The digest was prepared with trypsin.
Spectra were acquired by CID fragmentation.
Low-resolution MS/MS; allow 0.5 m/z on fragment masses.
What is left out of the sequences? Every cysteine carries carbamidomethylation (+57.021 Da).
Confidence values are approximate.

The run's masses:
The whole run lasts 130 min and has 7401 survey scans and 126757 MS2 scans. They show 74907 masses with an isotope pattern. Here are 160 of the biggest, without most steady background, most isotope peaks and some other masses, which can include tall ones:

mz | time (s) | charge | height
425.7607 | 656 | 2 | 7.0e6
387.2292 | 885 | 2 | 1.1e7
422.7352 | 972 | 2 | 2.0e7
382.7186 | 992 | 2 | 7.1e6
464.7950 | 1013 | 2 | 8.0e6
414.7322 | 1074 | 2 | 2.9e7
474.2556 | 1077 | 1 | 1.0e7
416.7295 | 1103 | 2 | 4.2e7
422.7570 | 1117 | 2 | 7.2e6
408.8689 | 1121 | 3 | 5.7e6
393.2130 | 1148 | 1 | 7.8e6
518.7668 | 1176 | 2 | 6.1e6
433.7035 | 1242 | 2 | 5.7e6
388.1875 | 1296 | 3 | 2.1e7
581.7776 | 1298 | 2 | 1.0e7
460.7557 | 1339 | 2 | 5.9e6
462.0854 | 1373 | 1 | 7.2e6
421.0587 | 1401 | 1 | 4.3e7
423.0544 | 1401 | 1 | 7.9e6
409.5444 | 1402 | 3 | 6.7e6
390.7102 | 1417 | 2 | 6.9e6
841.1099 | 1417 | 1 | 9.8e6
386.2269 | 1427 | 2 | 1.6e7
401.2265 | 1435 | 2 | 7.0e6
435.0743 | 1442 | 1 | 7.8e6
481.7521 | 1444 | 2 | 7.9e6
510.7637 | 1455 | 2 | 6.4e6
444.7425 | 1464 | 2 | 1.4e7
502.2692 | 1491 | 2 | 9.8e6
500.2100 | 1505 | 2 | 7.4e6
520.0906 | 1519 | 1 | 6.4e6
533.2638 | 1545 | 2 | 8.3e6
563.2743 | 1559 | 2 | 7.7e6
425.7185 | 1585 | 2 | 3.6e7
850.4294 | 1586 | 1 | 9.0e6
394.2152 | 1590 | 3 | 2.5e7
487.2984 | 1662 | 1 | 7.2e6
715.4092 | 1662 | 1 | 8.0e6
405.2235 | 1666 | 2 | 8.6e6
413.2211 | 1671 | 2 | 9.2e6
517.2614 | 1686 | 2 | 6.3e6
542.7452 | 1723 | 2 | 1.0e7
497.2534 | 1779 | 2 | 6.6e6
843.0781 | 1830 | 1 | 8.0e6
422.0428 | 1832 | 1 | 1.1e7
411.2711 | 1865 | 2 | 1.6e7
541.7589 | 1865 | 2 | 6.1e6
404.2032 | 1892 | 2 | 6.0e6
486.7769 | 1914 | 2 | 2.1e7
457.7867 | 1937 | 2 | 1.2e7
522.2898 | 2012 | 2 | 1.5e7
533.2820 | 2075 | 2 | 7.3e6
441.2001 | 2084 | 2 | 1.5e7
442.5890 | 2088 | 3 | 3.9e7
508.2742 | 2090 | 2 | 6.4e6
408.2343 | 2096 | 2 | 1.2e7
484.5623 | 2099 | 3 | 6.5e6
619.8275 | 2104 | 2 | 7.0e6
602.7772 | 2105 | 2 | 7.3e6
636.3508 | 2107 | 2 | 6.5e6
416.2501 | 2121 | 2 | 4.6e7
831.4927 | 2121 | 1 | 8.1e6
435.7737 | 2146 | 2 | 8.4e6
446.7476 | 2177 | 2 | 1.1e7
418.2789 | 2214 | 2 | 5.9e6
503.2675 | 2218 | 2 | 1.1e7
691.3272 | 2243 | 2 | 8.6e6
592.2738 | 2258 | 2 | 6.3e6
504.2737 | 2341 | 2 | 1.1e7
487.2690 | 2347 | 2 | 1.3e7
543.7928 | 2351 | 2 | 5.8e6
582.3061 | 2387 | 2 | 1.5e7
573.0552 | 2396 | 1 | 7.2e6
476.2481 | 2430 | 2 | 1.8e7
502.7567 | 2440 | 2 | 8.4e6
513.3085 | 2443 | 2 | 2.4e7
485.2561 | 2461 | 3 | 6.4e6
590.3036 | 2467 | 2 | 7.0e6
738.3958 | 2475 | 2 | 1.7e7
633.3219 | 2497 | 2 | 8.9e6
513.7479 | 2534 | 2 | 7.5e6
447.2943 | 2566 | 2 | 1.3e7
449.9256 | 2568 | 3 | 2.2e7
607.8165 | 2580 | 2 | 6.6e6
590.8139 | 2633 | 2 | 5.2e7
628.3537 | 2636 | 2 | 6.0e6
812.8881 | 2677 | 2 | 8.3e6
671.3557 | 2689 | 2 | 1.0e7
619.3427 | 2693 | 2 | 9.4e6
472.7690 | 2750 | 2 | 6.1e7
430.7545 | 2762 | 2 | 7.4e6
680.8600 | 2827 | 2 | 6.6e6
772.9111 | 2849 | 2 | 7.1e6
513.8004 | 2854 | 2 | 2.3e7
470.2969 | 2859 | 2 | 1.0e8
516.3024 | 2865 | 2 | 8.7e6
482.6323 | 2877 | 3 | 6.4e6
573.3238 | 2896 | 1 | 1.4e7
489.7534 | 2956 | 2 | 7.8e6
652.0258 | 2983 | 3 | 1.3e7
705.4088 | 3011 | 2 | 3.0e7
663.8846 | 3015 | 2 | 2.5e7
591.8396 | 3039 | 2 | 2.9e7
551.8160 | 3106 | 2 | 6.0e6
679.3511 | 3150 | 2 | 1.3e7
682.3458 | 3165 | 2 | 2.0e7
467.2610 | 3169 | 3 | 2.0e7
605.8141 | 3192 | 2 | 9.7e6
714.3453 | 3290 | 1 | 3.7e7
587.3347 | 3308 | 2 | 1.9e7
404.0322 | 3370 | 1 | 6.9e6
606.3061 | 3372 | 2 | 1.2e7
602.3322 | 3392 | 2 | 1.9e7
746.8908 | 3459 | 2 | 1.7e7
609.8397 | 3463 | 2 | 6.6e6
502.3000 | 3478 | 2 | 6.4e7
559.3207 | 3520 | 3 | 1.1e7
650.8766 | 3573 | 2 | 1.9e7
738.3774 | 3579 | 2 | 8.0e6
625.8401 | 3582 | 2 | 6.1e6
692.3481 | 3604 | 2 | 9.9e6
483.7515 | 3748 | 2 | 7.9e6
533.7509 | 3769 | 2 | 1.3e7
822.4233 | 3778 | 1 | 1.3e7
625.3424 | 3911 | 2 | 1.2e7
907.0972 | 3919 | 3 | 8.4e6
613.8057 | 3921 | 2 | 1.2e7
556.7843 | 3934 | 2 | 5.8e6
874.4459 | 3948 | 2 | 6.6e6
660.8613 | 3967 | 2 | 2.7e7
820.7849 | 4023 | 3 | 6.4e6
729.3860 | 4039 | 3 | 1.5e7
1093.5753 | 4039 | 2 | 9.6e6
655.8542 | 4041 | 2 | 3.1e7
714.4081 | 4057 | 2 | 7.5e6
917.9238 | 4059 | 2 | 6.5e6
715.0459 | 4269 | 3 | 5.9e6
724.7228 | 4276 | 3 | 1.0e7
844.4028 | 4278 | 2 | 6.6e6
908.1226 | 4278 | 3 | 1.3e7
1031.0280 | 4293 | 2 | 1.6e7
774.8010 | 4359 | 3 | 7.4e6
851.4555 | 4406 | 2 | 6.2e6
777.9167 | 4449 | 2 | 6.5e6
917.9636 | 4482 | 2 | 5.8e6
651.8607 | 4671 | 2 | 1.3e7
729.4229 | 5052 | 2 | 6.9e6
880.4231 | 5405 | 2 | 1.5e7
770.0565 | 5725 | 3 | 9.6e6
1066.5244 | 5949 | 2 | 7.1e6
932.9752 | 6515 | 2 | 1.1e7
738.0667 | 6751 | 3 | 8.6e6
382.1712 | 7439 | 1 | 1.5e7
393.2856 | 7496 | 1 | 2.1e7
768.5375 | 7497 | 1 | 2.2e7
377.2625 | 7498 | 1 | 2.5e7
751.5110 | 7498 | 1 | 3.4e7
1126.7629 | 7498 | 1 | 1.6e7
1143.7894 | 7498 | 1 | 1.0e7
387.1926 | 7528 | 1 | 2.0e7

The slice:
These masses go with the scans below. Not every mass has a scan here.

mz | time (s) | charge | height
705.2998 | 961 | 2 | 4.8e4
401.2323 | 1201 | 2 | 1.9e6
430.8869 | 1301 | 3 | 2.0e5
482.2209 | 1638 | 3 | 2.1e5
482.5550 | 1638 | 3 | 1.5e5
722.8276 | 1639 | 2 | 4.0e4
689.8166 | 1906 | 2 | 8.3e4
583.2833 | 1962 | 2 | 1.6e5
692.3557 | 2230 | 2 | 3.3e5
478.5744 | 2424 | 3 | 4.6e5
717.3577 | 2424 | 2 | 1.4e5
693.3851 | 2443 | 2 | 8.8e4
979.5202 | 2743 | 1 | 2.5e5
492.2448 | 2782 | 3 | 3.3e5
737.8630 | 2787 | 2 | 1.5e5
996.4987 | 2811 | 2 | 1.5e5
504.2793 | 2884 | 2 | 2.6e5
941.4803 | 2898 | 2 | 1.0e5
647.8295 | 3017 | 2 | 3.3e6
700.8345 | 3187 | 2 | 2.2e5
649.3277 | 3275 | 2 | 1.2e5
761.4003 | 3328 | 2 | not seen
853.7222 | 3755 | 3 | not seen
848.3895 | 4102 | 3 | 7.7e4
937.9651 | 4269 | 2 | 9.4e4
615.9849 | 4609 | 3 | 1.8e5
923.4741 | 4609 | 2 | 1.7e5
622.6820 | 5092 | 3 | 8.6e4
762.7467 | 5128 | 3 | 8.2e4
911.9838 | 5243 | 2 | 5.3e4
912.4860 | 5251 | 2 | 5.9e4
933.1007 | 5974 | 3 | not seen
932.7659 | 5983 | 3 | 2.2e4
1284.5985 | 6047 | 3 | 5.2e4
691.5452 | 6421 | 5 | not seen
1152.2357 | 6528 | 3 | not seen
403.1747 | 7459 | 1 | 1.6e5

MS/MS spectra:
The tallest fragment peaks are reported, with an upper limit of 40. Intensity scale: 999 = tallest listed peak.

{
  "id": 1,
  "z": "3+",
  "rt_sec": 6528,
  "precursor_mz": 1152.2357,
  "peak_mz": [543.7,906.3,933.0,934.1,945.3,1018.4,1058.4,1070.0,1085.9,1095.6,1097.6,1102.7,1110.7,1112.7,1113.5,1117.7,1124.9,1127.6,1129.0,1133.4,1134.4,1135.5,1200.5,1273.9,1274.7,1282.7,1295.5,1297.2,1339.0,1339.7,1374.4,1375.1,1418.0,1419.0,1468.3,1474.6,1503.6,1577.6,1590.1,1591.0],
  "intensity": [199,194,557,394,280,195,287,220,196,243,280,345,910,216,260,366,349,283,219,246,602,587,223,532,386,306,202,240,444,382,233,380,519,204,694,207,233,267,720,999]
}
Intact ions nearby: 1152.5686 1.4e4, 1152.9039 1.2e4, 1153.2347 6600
Candidate peptides:
- FQSSAVSALQ[Deamidated]EAAEAYLVGLFEDTNLCAIHAK, weak, 45%
- FQSSAVSALQEAAEAYLVGLFEDTNLCAIHAK selected as M+1, very weak, 20%
- FQSSAVSALQEAAEAYLVGLFEDTN[Deamidated]LCAIHAK, very weak, 15%
Ion assignments (best match): 1018.4 -> y18^2, 1282.7 -> y23^2, 1339.0 -> y24^2, 1375.1 -> y25^2, 1418.0 -> y26^2, 1503.6 -> y28^2, 1590.1 -> y30^2, 1474.6 -> b15-NH3

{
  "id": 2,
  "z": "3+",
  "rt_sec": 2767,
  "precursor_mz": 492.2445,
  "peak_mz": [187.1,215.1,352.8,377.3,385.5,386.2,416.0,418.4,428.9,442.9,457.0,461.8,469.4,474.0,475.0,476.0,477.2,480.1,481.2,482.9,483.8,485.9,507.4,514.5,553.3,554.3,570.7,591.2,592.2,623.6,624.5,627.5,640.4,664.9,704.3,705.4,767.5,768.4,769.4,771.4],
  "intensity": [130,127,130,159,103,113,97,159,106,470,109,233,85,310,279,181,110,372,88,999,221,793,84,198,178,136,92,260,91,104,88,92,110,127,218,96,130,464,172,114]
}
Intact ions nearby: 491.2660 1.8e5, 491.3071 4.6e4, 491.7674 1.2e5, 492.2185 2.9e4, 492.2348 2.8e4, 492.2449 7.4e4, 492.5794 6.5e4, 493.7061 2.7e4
Candidate peptides:
- DRPAISMIEDAEK, very strong, 99%
Ion assignments: 591.2 -> y5, 704.3 -> y6, 352.8 -> y6^2, 418.4 -> y7^2, 461.8 -> y8^2, 553.3 -> b5, 640.4 -> b6, 771.4 -> b7, 386.2 -> b7^2, 442.9 -> b8^2, 507.4 -> b9^2, 664.9 -> b12^2, 377.3 -> b7-H2O^2, 592.2 -> y5 M+1, 705.4 -> y6 M+1

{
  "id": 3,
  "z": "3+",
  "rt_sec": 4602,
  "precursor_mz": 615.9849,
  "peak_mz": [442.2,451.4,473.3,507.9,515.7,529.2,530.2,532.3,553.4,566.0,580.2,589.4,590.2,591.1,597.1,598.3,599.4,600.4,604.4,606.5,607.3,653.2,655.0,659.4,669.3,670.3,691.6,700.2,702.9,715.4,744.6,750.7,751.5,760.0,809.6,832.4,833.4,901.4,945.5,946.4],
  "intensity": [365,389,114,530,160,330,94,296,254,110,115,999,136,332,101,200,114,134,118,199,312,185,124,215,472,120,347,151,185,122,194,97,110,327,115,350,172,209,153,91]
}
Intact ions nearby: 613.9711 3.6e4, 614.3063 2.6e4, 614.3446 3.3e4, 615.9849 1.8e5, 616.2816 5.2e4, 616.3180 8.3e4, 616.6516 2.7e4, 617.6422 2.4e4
Candidate peptides:
- IDVPLMYIGEDASPGLR, very strong, 99%
Ion assignments: 442.2 -> y4, 529.2 -> y5, 600.4 -> y6, 715.4 -> y7, 901.4 -> y9, 451.4 -> y9^2, 507.9 -> y10^2, 589.4 -> y11^2, 655.0 -> y12^2, 760.0 -> y14^2, 809.6 -> y15^2, 669.3 -> b6, 832.4 -> b7, 945.5 -> b8, 473.3 -> b8^2, 659.4 -> b12^2, 530.2 -> y5 M+1, 670.3 -> b6 M+1, 833.4 -> b7 M+1, 946.4 -> b8 M+1

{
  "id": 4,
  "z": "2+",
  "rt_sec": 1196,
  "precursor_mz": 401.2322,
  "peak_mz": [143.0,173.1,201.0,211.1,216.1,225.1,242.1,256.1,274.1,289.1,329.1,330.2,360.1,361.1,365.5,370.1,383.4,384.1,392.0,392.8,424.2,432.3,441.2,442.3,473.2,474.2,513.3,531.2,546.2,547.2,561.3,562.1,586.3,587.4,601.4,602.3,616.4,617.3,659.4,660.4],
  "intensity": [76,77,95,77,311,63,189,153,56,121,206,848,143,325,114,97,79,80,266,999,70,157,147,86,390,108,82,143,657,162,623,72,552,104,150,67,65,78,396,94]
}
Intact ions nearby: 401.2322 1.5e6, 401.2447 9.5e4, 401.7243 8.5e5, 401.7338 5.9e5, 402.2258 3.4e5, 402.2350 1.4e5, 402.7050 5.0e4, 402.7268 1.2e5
Candidate peptides:
- AAINASVR, very strong, 99%
Ion assignments: 274.1 -> y2, 361.1 -> y3, 432.3 -> y4, 546.2 -> y5, 659.4 -> y6, 330.2 -> y6^2, 143.0 -> b2, 256.1 -> b3, 370.1 -> b4, 441.2 -> b5, 424.2 -> b5-NH3, 392.0 -> prec-H2O^2, 547.2 -> y5 M+1, 660.4 -> y6 M+1

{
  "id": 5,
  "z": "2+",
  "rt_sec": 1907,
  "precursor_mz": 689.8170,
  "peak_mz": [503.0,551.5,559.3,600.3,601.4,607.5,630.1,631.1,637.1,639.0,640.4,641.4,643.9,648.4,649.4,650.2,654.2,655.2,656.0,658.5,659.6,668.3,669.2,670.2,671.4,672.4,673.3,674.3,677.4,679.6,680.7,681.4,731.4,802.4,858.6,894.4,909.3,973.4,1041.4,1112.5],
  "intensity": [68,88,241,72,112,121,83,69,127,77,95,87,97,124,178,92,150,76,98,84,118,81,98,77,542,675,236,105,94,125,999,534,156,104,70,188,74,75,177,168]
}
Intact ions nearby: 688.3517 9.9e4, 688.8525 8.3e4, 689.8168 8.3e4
Candidate peptides:
- EHAFYGDPVESK, very strong, 99%
Ion assignments: 559.3 -> y5, 674.3 -> y6, 731.4 -> y7, 894.4 -> y8, 1041.4 -> y9, 1112.5 -> y10, 648.4 -> b5, 802.4 -> b7-H2O, 677.4 -> a6, 680.7 -> prec-H2O^2

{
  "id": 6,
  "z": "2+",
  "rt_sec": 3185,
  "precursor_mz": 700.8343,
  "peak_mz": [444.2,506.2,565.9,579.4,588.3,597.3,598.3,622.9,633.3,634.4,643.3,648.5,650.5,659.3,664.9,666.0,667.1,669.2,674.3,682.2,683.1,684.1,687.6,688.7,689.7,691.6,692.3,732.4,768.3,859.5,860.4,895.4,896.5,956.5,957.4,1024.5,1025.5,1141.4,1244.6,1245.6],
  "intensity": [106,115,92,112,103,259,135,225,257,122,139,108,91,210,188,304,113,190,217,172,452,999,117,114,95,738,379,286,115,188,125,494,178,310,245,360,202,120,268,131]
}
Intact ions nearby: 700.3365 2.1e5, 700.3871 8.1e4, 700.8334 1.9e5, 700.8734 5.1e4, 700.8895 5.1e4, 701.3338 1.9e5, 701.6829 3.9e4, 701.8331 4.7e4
Candidate peptides:
- GVGYEYVEEDLK, very strong, 99%
Ion assignments: 633.3 -> y5, 732.4 -> y6, 895.4 -> y7, 1024.5 -> y8, 1244.6 -> y10, 622.9 -> y10^2, 506.2 -> b5, 669.2 -> b6, 768.3 -> b7, 1141.4 -> b10, 691.6 -> prec-H2O^2, 634.4 -> y5 M+1, 896.5 -> y7 M+1, 1025.5 -> y8 M+1, 1245.6 -> y10 M+1

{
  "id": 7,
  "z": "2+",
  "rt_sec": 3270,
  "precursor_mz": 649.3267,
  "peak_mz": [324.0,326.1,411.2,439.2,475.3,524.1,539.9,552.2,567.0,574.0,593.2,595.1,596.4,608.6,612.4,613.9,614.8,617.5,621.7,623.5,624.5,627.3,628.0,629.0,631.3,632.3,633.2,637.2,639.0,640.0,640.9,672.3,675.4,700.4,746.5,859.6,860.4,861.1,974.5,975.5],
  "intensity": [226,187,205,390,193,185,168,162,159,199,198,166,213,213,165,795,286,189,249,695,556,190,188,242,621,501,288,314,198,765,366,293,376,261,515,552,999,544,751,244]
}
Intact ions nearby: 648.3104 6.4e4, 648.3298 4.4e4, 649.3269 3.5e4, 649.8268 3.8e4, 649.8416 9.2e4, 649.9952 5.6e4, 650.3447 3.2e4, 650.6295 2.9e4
Candidate peptides:
- YCDIASLGSLAK, strong, 90%
Ion assignments: 475.3 -> y5, 675.4 -> y7, 746.5 -> y8, 859.6 -> y9, 974.5 -> y10, 324.0 -> b2, 439.2 -> b3, 552.2 -> b4, 411.2 -> a3, 640.0 -> prec-H2O^2, 975.5 -> y10 M+1

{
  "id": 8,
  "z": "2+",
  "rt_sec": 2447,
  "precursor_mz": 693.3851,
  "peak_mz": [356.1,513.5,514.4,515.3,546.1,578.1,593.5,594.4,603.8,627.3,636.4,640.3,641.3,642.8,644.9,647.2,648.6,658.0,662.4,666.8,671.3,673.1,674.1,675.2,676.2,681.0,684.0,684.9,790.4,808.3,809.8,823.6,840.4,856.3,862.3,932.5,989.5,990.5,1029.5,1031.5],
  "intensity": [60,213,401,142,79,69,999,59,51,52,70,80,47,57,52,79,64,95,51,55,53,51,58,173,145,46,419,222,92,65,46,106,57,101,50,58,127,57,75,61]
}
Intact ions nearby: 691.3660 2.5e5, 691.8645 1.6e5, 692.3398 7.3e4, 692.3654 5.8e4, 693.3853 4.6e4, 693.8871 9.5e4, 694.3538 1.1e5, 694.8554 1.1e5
Candidate peptides:
- LSPVGGEVTGTQLK, very strong, 99%
Ion assignments: 546.1 -> y5, 647.2 -> y6, 932.5 -> y9, 989.5 -> y10, 593.5 -> y12^2, 640.3 -> b7, 840.4 -> b9, 684.0 -> prec-H2O^2, 990.5 -> y10 M+1

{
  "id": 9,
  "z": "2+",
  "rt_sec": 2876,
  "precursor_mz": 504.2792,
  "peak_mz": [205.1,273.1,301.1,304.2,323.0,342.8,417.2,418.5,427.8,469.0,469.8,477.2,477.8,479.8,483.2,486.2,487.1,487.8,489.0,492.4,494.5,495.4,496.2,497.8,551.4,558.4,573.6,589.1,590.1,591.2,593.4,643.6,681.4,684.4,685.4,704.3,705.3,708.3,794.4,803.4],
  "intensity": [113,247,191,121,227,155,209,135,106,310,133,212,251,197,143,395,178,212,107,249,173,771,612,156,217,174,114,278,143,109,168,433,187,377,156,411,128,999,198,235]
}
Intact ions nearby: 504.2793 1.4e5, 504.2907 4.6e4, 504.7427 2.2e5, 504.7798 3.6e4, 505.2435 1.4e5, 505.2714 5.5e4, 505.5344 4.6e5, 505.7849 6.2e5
Candidate peptides:
- GFVSSLVGGGK, strong, 90%
Ion assignments: 417.2 -> y5, 704.3 -> y8, 803.4 -> y9, 205.1 -> b2, 304.2 -> b3, 301.1 -> y4-NH3, 495.4 -> prec-H2O^2, 705.3 -> y8 M+1

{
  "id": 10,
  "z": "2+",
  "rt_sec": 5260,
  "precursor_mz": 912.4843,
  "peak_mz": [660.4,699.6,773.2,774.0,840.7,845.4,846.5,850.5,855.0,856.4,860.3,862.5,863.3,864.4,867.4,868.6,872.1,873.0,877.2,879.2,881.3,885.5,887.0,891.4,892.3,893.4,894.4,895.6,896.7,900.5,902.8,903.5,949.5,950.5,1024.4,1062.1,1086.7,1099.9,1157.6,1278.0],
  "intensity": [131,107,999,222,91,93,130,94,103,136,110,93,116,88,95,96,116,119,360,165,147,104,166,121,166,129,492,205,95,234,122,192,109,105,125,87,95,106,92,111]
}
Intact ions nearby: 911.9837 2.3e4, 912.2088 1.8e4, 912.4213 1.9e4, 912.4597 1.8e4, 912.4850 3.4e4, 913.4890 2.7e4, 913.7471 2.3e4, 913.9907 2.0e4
Candidate peptides:
- DYPIGQSLSTLGLSLMK selected as M+1, weak, 55%
Ion assignments: 862.5 -> y8, 949.5 -> y9, 773.2 -> y15^2, 856.4 -> b8-H2O, 1157.6 -> b11-H2O

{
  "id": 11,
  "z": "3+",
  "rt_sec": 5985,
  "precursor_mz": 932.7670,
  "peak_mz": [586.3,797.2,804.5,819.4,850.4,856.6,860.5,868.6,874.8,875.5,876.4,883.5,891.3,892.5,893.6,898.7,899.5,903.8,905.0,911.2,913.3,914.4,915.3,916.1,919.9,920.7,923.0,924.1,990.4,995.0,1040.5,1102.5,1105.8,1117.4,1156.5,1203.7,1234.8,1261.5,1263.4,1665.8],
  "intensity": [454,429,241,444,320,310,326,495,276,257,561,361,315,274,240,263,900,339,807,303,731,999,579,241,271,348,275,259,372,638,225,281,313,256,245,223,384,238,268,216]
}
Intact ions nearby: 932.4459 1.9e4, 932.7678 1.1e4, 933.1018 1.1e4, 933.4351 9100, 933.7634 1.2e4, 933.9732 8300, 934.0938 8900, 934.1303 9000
Candidate peptides:
- LVFESPEDAEEYLAAAACLMGEAGPR, weak, 60%
Ion assignments: 586.3 -> y6, 990.4 -> y9, 1203.7 -> y12, 905.0 -> y17^2, 1117.4 -> b10, 797.2 -> b14^2, 868.6 -> b16^2, 903.8 -> b17^2, 1040.5 -> b19^2, 1105.8 -> b20^2, 1234.8 -> b23^2, 1263.4 -> b24^2, 899.5 -> b8-H2O

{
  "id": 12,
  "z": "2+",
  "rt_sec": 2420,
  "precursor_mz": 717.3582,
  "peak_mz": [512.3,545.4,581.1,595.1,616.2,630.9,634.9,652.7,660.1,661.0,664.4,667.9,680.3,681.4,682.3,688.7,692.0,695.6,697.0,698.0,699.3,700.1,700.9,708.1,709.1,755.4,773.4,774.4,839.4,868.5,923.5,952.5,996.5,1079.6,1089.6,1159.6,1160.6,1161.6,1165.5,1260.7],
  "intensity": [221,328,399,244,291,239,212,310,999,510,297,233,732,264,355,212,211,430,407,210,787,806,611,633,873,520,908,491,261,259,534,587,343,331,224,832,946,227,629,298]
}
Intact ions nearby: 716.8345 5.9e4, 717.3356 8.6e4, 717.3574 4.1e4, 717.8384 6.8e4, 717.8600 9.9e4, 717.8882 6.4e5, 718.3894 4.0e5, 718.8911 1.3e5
Candidate peptides:
- AMAAHLEELGYTK, very strong, 99%
Ion assignments: 839.4 -> y7, 952.5 -> y8, 1089.6 -> y9, 545.4 -> y9^2, 1160.6 -> y10, 616.2 -> y11^2, 595.1 -> b6, 512.3 -> b10^2, 581.1 -> y10^2 or y5, 708.1 -> prec-H2O^2, 1161.6 -> y10 M+1

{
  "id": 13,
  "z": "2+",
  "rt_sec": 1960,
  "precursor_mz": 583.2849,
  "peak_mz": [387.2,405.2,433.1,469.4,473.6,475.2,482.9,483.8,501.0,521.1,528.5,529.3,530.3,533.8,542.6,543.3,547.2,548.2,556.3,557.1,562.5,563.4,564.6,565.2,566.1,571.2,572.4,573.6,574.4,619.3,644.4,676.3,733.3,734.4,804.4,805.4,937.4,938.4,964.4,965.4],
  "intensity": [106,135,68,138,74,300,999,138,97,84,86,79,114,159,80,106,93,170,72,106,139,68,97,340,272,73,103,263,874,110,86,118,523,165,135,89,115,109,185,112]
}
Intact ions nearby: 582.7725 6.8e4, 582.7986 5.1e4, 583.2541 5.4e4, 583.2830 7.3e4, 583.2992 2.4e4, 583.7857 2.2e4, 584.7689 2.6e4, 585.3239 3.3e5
Candidate peptides:
- LDGFGGGGGSSVR, very strong, 99%
Ion assignments: 619.3 -> y7, 676.3 -> y8, 733.3 -> y9, 937.4 -> y11, 469.4 -> y11^2, 433.1 -> b4, 547.2 -> b6, 405.2 -> a4, 574.4 -> prec-H2O^2, 734.4 -> y9 M+1

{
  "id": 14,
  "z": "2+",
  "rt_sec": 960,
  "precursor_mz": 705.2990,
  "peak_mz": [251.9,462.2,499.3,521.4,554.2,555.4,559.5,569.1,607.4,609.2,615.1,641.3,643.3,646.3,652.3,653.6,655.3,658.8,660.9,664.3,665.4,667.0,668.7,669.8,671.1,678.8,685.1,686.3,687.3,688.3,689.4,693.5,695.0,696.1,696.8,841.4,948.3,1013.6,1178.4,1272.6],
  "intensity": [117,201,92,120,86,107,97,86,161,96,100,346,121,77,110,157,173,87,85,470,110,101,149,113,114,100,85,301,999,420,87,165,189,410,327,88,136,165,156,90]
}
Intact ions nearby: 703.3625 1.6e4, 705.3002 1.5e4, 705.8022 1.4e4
Candidate peptides:
- HGSDTATYDTEGR, very strong, 99%
Ion assignments: 462.2 -> y4, 841.4 -> y7, 1013.6 -> y9, 1272.6 -> y12, 569.1 -> b6, 948.3 -> b9, 1178.4 -> b11, 652.3 -> b7-H2O, 696.1 -> prec-H2O^2

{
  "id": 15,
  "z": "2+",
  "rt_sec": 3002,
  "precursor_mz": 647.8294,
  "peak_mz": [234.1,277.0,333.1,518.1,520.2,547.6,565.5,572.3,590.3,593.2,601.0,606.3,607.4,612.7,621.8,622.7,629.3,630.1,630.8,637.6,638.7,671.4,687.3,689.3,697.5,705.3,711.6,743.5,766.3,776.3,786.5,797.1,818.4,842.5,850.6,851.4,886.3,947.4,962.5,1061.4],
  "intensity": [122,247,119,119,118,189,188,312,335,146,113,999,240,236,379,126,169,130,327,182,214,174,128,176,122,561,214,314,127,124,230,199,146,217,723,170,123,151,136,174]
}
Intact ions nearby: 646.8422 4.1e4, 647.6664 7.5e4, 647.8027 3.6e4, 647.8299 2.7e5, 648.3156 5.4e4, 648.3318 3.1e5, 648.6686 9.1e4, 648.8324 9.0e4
Candidate peptides:
- EAFELVSGEVSK, very strong, 99%
Ion assignments: 234.1 -> y2, 333.1 -> y3, 606.3 -> y6, 705.3 -> y7, 818.4 -> y8, 947.4 -> y9, 590.3 -> b5, 689.3 -> b6, 776.3 -> b7, 962.5 -> b9, 1061.4 -> b10, 687.3 -> y7-H2O, 572.3 -> b5-H2O, 638.7 -> prec-H2O^2, 607.4 -> y6 M+1

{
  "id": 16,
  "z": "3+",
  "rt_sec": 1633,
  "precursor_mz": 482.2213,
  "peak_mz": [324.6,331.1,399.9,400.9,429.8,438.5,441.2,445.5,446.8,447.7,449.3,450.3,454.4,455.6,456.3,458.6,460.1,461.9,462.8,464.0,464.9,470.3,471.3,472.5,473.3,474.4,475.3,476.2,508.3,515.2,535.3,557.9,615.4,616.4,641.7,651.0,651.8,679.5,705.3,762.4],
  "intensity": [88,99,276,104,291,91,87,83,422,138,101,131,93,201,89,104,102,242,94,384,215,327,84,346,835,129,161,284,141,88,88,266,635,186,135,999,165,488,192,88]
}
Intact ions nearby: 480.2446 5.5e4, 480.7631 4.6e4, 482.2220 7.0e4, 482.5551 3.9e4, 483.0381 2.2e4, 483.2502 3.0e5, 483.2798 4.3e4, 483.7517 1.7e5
Candidate peptides:
- SGADVHTELCEAR, very strong, 99%
Ion assignments: 535.3 -> y4, 508.3 -> y8^2, 557.9 -> y9^2, 615.4 -> y10^2, 651.0 -> y11^2, 679.5 -> y12^2, 331.1 -> b4, 446.8 -> b9-H2O^2

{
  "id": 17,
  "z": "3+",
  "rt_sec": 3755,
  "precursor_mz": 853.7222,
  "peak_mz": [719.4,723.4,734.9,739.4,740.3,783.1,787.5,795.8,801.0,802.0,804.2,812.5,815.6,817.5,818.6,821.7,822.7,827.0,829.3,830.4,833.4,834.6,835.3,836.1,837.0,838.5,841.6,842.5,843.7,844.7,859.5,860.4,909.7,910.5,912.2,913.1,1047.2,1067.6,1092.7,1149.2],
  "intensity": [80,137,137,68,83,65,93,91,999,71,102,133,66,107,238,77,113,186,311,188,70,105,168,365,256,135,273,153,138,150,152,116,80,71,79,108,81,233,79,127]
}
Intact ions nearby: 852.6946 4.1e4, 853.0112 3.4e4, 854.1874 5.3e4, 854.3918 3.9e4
Candidate peptides:
- SGFAM[Oxidation]TEPQVASSDATNIECAISR selected as M+1, weak, 40%
Ion assignments: 740.3 -> b7, 1092.7 -> b21^2, 1149.2 -> b22^2

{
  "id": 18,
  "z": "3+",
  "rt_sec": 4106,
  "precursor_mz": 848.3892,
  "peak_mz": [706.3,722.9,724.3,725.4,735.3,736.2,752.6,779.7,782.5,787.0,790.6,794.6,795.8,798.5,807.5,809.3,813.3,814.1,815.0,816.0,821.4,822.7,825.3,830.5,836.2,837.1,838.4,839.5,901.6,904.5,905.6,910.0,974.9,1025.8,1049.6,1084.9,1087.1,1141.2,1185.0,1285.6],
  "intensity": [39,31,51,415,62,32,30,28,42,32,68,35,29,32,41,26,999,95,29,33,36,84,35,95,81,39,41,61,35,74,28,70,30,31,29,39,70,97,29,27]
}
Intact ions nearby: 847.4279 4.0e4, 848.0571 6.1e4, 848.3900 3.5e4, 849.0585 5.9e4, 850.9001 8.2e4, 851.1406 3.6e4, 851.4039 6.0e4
Candidate peptides:
- SGFAMTEPQVASSDATNIECAISR selected as M+1, weak, 60%
Ion assignments: 735.3 -> y6, 910.0 -> y17^2, 724.3 -> b7, 821.4 -> b8, 1141.2 -> b22^2, 830.5 -> y7-H2O, 706.3 -> b7-H2O, 736.2 -> y6 M+1

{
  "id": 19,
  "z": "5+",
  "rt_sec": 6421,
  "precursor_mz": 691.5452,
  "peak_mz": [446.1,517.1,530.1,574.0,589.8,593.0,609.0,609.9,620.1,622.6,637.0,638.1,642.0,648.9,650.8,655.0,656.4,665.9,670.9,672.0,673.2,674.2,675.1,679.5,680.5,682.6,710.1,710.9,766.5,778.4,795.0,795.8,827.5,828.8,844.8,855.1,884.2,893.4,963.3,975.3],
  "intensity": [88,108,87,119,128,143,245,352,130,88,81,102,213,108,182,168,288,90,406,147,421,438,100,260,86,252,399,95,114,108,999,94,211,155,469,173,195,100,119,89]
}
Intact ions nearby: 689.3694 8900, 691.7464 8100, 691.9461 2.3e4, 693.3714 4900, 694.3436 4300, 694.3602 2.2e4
Candidate peptides:
- FQSSAVSALQEAAEAYLVGLFEDTNLCAIHAK, strong, 90%
Ion assignments: 710.1 -> y12^2, 766.5 -> y13^2, 795.0 -> y14^2, 844.8 -> y15^2, 620.1 -> b6, 778.4 -> b8, 827.5 -> b16^2, 884.2 -> b17^2

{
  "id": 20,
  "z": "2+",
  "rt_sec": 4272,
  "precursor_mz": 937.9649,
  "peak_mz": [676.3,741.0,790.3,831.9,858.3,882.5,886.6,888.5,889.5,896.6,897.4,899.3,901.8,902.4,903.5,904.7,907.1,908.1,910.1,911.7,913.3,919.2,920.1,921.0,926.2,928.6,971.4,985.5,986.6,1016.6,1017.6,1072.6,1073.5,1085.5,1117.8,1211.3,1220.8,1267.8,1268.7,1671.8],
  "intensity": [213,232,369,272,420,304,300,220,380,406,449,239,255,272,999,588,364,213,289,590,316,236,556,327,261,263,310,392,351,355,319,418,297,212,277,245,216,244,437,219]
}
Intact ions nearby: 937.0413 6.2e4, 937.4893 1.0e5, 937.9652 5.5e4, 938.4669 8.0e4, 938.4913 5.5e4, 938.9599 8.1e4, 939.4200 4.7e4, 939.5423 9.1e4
Candidate peptides:
- VEDESELSPVAMAVLER selected as M+1, weak, 60%
- PGNPNNYTLQVMGFPPK selected as M+1, very weak, 5%
Ion assignments (best match): 888.5 -> y8, 985.5 -> y9, 1072.6 -> y10, 889.5 -> b8, 1085.5 -> b10, 1671.8 -> a16, 928.6 -> prec-H2O^2, 1073.5 -> y10 M+1

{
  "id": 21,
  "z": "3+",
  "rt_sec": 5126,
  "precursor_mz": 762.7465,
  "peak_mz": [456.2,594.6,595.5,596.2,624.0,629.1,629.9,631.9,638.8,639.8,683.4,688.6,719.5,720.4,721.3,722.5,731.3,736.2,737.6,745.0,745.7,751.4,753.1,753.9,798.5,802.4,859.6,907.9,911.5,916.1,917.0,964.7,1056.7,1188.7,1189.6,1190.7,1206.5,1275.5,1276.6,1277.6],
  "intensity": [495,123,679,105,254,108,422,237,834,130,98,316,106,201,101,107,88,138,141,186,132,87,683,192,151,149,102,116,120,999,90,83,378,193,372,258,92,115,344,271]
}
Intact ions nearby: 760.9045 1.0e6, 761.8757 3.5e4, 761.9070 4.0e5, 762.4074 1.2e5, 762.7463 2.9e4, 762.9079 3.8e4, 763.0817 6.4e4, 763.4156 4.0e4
Candidate peptides:
- RIDEMYQVNLILDNLPAIR, strong, 90%
Ion assignments: 456.2 -> y4, 683.4 -> y6, 798.5 -> y7, 911.5 -> y8, 631.9 -> b10^2, 688.6 -> b11^2, 745.0 -> b12^2, 802.4 -> b13^2, 859.6 -> b14^2, 916.1 -> b15^2, 964.7 -> b16^2, 1056.7 -> b18^2

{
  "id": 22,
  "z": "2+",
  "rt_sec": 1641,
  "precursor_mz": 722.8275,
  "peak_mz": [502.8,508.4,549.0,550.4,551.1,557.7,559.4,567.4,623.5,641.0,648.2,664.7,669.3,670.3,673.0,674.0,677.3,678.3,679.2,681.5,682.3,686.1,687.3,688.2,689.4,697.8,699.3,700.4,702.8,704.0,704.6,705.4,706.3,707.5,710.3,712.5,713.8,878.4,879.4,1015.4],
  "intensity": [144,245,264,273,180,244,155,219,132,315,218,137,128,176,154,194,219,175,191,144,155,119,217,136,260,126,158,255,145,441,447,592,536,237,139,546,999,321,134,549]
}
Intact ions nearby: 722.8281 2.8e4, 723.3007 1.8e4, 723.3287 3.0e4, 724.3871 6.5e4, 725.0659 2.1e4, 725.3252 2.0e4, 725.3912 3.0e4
Candidate peptides:
- SGADVHTELCEAR, strong, 90%
Ion assignments: 648.2 -> y5, 878.4 -> y7, 1015.4 -> y8, 508.4 -> y8^2, 557.7 -> y9^2, 567.4 -> b6, 713.8 -> prec-H2O^2, 879.4 -> y7 M+1

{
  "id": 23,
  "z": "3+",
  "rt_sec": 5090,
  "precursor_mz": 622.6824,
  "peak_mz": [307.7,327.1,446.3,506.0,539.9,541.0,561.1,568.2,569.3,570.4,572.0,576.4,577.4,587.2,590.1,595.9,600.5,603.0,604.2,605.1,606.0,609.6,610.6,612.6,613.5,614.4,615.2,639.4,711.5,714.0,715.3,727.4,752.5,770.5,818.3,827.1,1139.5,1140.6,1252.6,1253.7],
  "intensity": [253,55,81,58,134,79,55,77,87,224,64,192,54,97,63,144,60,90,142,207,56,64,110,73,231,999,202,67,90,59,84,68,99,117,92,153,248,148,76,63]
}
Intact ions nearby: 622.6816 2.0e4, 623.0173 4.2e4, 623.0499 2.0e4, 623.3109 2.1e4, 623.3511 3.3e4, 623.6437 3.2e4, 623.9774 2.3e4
Candidate peptides:
- NVLLQALEEELPAGTIR, very strong, 99%
Ion assignments: 446.3 -> y4, 614.4 -> y6, 307.7 -> y6^2, 727.4 -> y7, 714.0 -> y13^2, 770.5 -> y14^2, 827.1 -> y15^2, 327.1 -> b3, 568.2 -> b5, 639.4 -> b6, 752.5 -> b7, 506.0 -> b9^2, 1139.5 -> b10, 570.4 -> b10^2, 1252.6 -> b11, 615.2 -> y6 M+1, 1140.6 -> b10 M+1, 1253.7 -> b11 M+1

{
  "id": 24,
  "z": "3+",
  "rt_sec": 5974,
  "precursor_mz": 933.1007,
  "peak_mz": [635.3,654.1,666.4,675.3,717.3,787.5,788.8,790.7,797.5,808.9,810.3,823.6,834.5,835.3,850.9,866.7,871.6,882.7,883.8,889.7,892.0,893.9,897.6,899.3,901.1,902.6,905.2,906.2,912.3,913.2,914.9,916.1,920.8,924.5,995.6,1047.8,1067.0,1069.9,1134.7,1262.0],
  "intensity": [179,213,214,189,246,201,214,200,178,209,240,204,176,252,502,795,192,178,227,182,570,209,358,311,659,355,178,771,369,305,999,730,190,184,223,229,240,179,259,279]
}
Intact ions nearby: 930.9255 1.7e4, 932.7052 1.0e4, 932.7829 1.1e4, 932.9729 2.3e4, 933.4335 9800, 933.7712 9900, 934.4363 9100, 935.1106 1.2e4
Candidate peptides: none found

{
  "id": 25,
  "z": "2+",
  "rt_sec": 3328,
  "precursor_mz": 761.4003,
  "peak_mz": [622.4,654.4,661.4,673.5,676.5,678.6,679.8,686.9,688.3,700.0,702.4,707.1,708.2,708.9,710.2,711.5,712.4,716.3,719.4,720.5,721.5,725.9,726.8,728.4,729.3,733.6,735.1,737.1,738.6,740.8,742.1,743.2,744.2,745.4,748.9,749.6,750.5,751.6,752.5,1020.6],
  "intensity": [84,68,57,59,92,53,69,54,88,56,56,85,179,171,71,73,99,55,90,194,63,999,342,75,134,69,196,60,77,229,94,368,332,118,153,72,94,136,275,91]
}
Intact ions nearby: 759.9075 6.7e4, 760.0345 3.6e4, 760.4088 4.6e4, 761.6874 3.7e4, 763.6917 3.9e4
Candidate peptides:
- IDSVTGTLIMTTNR, weak, 60%
Ion assignments: 622.4 -> y5, 752.5 -> prec-H2O^2

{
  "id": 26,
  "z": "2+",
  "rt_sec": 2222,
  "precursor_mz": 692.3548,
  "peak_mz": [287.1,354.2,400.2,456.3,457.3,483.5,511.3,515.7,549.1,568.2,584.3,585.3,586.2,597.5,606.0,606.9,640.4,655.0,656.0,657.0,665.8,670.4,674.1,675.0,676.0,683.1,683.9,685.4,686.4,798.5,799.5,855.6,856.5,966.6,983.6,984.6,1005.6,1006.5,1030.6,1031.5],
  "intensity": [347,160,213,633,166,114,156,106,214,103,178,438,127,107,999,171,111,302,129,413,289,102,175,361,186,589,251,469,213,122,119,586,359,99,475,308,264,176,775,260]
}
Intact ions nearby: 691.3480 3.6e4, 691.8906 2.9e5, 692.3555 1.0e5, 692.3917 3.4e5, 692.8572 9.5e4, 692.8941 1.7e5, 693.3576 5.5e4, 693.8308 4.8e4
Candidate peptides:
- APGGAPANVACAISK, weak, 60%
Ion assignments: 1030.6 -> y10, 657.0 -> y14^2, 354.2 -> b5, 966.6 -> b11, 400.2 -> y4-H2O, 683.1 -> prec-H2O^2, 1031.5 -> y10 M+1

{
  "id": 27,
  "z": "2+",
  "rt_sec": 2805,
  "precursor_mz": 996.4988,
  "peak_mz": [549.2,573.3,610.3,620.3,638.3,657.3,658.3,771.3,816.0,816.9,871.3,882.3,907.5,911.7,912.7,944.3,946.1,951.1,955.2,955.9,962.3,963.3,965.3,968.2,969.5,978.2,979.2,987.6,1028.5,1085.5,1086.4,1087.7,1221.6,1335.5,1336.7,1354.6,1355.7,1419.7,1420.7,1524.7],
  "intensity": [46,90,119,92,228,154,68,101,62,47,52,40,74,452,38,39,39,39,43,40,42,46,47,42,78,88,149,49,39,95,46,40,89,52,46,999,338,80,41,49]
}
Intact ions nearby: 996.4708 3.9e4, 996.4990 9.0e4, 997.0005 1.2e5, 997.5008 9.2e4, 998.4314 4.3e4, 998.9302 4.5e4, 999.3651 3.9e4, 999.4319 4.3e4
Candidate peptides:
- GLPAEGIPTAGEQPTPAEEK, strong, 90%
Ion assignments: 573.3 -> y5, 771.3 -> y7, 1028.5 -> y9, 1085.5 -> y10, 1354.6 -> y13, 1524.7 -> y15, 911.7 -> y18^2, 968.2 -> y19^2, 638.3 -> b7, 907.5 -> b10, 1221.6 -> b13, 1419.7 -> b15, 657.3 -> y6-NH3, 882.3 -> y8-NH3, 620.3 -> b7-H2O, 610.3 -> a7, 987.6 -> prec-H2O^2, 658.3 -> y6-NH3 M+1, 1086.4 -> y10 M+1, 1355.7 -> y13 M+1, 1420.7 -> b15 M+1

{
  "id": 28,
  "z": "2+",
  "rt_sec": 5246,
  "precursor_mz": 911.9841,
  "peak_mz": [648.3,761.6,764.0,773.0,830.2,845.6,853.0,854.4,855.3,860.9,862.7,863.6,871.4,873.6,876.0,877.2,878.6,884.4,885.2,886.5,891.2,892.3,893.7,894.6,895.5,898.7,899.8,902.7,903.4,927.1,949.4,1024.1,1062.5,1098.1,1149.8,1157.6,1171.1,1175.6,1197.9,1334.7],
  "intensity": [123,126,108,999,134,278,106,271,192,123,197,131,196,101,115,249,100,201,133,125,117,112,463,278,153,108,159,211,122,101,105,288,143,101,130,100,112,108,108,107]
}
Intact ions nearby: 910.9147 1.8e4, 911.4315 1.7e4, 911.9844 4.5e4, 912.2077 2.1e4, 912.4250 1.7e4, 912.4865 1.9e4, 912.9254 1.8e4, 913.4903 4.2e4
Candidate peptides:
- DYPIGQSLSTLGLSLMK, very strong, 99%
Ion assignments: 648.3 -> y6, 761.6 -> y7, 862.7 -> y8, 1149.8 -> y11, 1334.7 -> y13, 773.0 -> y15^2, 1175.6 -> b11, 845.6 -> y8-NH3 or y16-H2O^2, 1062.5 -> b10 or y10, 903.4 -> prec-H2O^2, 863.6 -> y8 M+1

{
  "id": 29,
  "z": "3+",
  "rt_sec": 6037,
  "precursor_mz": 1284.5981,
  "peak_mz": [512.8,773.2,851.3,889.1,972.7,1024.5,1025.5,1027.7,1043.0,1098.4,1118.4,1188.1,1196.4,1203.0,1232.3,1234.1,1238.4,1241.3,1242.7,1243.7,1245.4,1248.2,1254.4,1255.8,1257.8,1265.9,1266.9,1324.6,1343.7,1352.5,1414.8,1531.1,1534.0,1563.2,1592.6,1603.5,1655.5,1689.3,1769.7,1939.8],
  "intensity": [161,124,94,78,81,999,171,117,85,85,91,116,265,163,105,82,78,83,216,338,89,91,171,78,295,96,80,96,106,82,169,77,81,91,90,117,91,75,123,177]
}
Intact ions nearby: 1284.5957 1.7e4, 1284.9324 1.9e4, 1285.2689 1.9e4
Candidate peptides:
- LDLDEVDDSEVLEALLAVDEEEEDAAPPGGGGGAEAVR, weak, 60%
Ion assignments: 773.2 -> y9, 1024.5 -> y12, 512.8 -> y12^2, 1098.4 -> y23^2, 1769.7 -> b16, 1939.8 -> b18, 1027.7 -> b19^2, 1343.7 -> b24^2, 1414.8 -> b26^2, 1689.3 -> y34-H2O^2, 1531.1 -> b29-H2O^2, 1352.5 -> y28-NH3^2 or y28-H2O^2, 1025.5 -> y12 M+1

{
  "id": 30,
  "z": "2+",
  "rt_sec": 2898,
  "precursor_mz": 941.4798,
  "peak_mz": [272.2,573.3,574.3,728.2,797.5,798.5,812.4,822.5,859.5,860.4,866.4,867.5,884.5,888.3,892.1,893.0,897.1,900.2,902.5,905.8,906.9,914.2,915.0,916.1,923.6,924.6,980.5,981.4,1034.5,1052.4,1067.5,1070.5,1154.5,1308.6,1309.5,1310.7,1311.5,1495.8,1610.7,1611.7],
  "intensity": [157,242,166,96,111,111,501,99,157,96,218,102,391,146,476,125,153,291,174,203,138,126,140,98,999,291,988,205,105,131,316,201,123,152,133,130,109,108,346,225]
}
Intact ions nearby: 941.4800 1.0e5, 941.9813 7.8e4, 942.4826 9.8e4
Candidate peptides:
- VVLLESSSSPAPADAADPR, strong, 90%
Ion assignments: 272.2 -> y2, 812.4 -> y8, 980.5 -> y10, 1067.5 -> y11, 1154.5 -> y12, 892.1 -> y18^2, 902.5 -> b9, 1070.5 -> b11, 1495.8 -> b16, 1610.7 -> b17, 866.4 -> y9-NH3, 797.5 -> b8-H2O, 884.5 -> b9-H2O, 867.5 -> y9-NH3 M+1, 981.4 -> y10 M+1, 1611.7 -> b17 M+1

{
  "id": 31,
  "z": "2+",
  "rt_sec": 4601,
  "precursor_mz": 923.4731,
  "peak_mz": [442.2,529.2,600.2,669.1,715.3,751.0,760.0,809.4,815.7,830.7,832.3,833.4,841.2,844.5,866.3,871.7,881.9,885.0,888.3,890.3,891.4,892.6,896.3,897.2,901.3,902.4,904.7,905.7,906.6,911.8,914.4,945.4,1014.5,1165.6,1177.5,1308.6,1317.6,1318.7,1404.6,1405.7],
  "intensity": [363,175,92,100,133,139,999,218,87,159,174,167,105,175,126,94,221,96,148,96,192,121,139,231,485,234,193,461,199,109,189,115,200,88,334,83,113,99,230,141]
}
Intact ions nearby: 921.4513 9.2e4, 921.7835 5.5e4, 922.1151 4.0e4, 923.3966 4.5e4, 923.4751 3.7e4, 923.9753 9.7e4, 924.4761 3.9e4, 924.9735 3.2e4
Same neutral mass as scan 3, in a different charge state and at about the same time. Recurring here: scan 3's b8, y4, y5, y6, y7, y9, y14^2 and y15^2.
Candidate peptides:
- IDVPLMYIGEDASPGLR, very strong, 99%
Ion assignments: 442.2 -> y4, 529.2 -> y5, 600.2 -> y6, 715.3 -> y7, 844.5 -> y8, 901.3 -> y9, 1014.5 -> y10, 1177.5 -> y11, 1308.6 -> y12, 760.0 -> y14^2, 809.4 -> y15^2, 832.3 -> b7, 945.4 -> b8, 1317.6 -> b12, 1404.6 -> b13, 914.4 -> prec-H2O^2, 902.4 -> y9 M+1, 1318.7 -> b12 M+1, 1405.7 -> b13 M+1

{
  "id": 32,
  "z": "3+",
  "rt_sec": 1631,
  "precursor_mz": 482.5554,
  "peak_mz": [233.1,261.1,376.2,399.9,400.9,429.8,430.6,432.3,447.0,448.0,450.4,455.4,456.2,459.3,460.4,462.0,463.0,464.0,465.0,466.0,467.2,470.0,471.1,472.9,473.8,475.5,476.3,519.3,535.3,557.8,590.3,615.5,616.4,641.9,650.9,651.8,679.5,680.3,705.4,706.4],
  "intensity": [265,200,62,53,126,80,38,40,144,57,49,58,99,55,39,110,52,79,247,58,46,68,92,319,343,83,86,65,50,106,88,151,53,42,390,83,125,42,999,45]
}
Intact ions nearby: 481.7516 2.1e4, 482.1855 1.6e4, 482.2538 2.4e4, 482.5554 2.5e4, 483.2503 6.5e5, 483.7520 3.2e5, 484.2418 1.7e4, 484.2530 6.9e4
Candidate peptides:
- SGADVHTELCEAR selected as M+1, very strong, 99%
Ion assignments: 535.3 -> y4, 557.8 -> y9^2, 615.5 -> y10^2, 650.9 -> y11^2, 679.5 -> y12^2, 476.3 -> prec-H2O^3

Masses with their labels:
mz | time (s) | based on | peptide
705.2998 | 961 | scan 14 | HGSDTATYDTEGR
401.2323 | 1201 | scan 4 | AAINASVR
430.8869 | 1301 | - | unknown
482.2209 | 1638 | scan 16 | SGADVHTELCEAR
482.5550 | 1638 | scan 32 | SGADVHTELCEAR selected as M+1
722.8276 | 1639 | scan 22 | SGADVHTELCEAR
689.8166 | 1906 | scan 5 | EHAFYGDPVESK
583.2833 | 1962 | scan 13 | LDGFGGGGGSSVR
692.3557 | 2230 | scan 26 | APGGAPANVACAISK (uncertain)
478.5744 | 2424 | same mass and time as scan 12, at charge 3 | AMAAHLEELGYTK
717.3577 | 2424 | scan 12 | AMAAHLEELGYTK
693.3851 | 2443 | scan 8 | LSPVGGEVTGTQLK
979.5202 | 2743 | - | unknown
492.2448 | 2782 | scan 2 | DRPAISMIEDAEK
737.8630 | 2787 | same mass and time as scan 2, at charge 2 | DRPAISMIEDAEK
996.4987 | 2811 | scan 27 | GLPAEGIPTAGEQPTPAEEK
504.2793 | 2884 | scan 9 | GFVSSLVGGGK
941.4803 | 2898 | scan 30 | VVLLESSSSPAPADAADPR
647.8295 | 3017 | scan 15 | EAFELVSGEVSK
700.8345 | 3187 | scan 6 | GVGYEYVEEDLK
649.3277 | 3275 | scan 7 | YCDIASLGSLAK
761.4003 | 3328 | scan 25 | IDSVTGTLIMTTNR (uncertain)
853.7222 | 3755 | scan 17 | SGFAM[Oxidation]TEPQVASSDATNIECAISR selected as M+1 (only a guess)
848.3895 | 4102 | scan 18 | SGFAMTEPQVASSDATNIECAISR selected as M+1 (uncertain)
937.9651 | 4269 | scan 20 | VEDESELSPVAMAVLER selected as M+1 (uncertain)
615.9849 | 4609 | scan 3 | IDVPLMYIGEDASPGLR
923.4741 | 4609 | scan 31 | IDVPLMYIGEDASPGLR
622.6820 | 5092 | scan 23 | NVLLQALEEELPAGTIR
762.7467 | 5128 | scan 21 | RIDEMYQVNLILDNLPAIR
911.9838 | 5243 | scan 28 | DYPIGQSLSTLGLSLMK
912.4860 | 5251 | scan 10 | DYPIGQSLSTLGLSLMK selected as M+1 (uncertain)
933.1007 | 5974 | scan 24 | unknown
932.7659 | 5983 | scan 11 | LVFESPEDAEEYLAAAACLMGEAGPR (uncertain)
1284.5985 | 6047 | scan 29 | LDLDEVDDSEVLEALLAVDEEEEDAAPPGGGGGAEAVR (uncertain)
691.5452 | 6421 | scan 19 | FQSSAVSALQEAAEAYLVGLFEDTNLCAIHAK
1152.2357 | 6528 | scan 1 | FQSSAVSALQ[Deamidated]EAAEAYLVGLFEDTNLCAIHAK (modification uncertain)
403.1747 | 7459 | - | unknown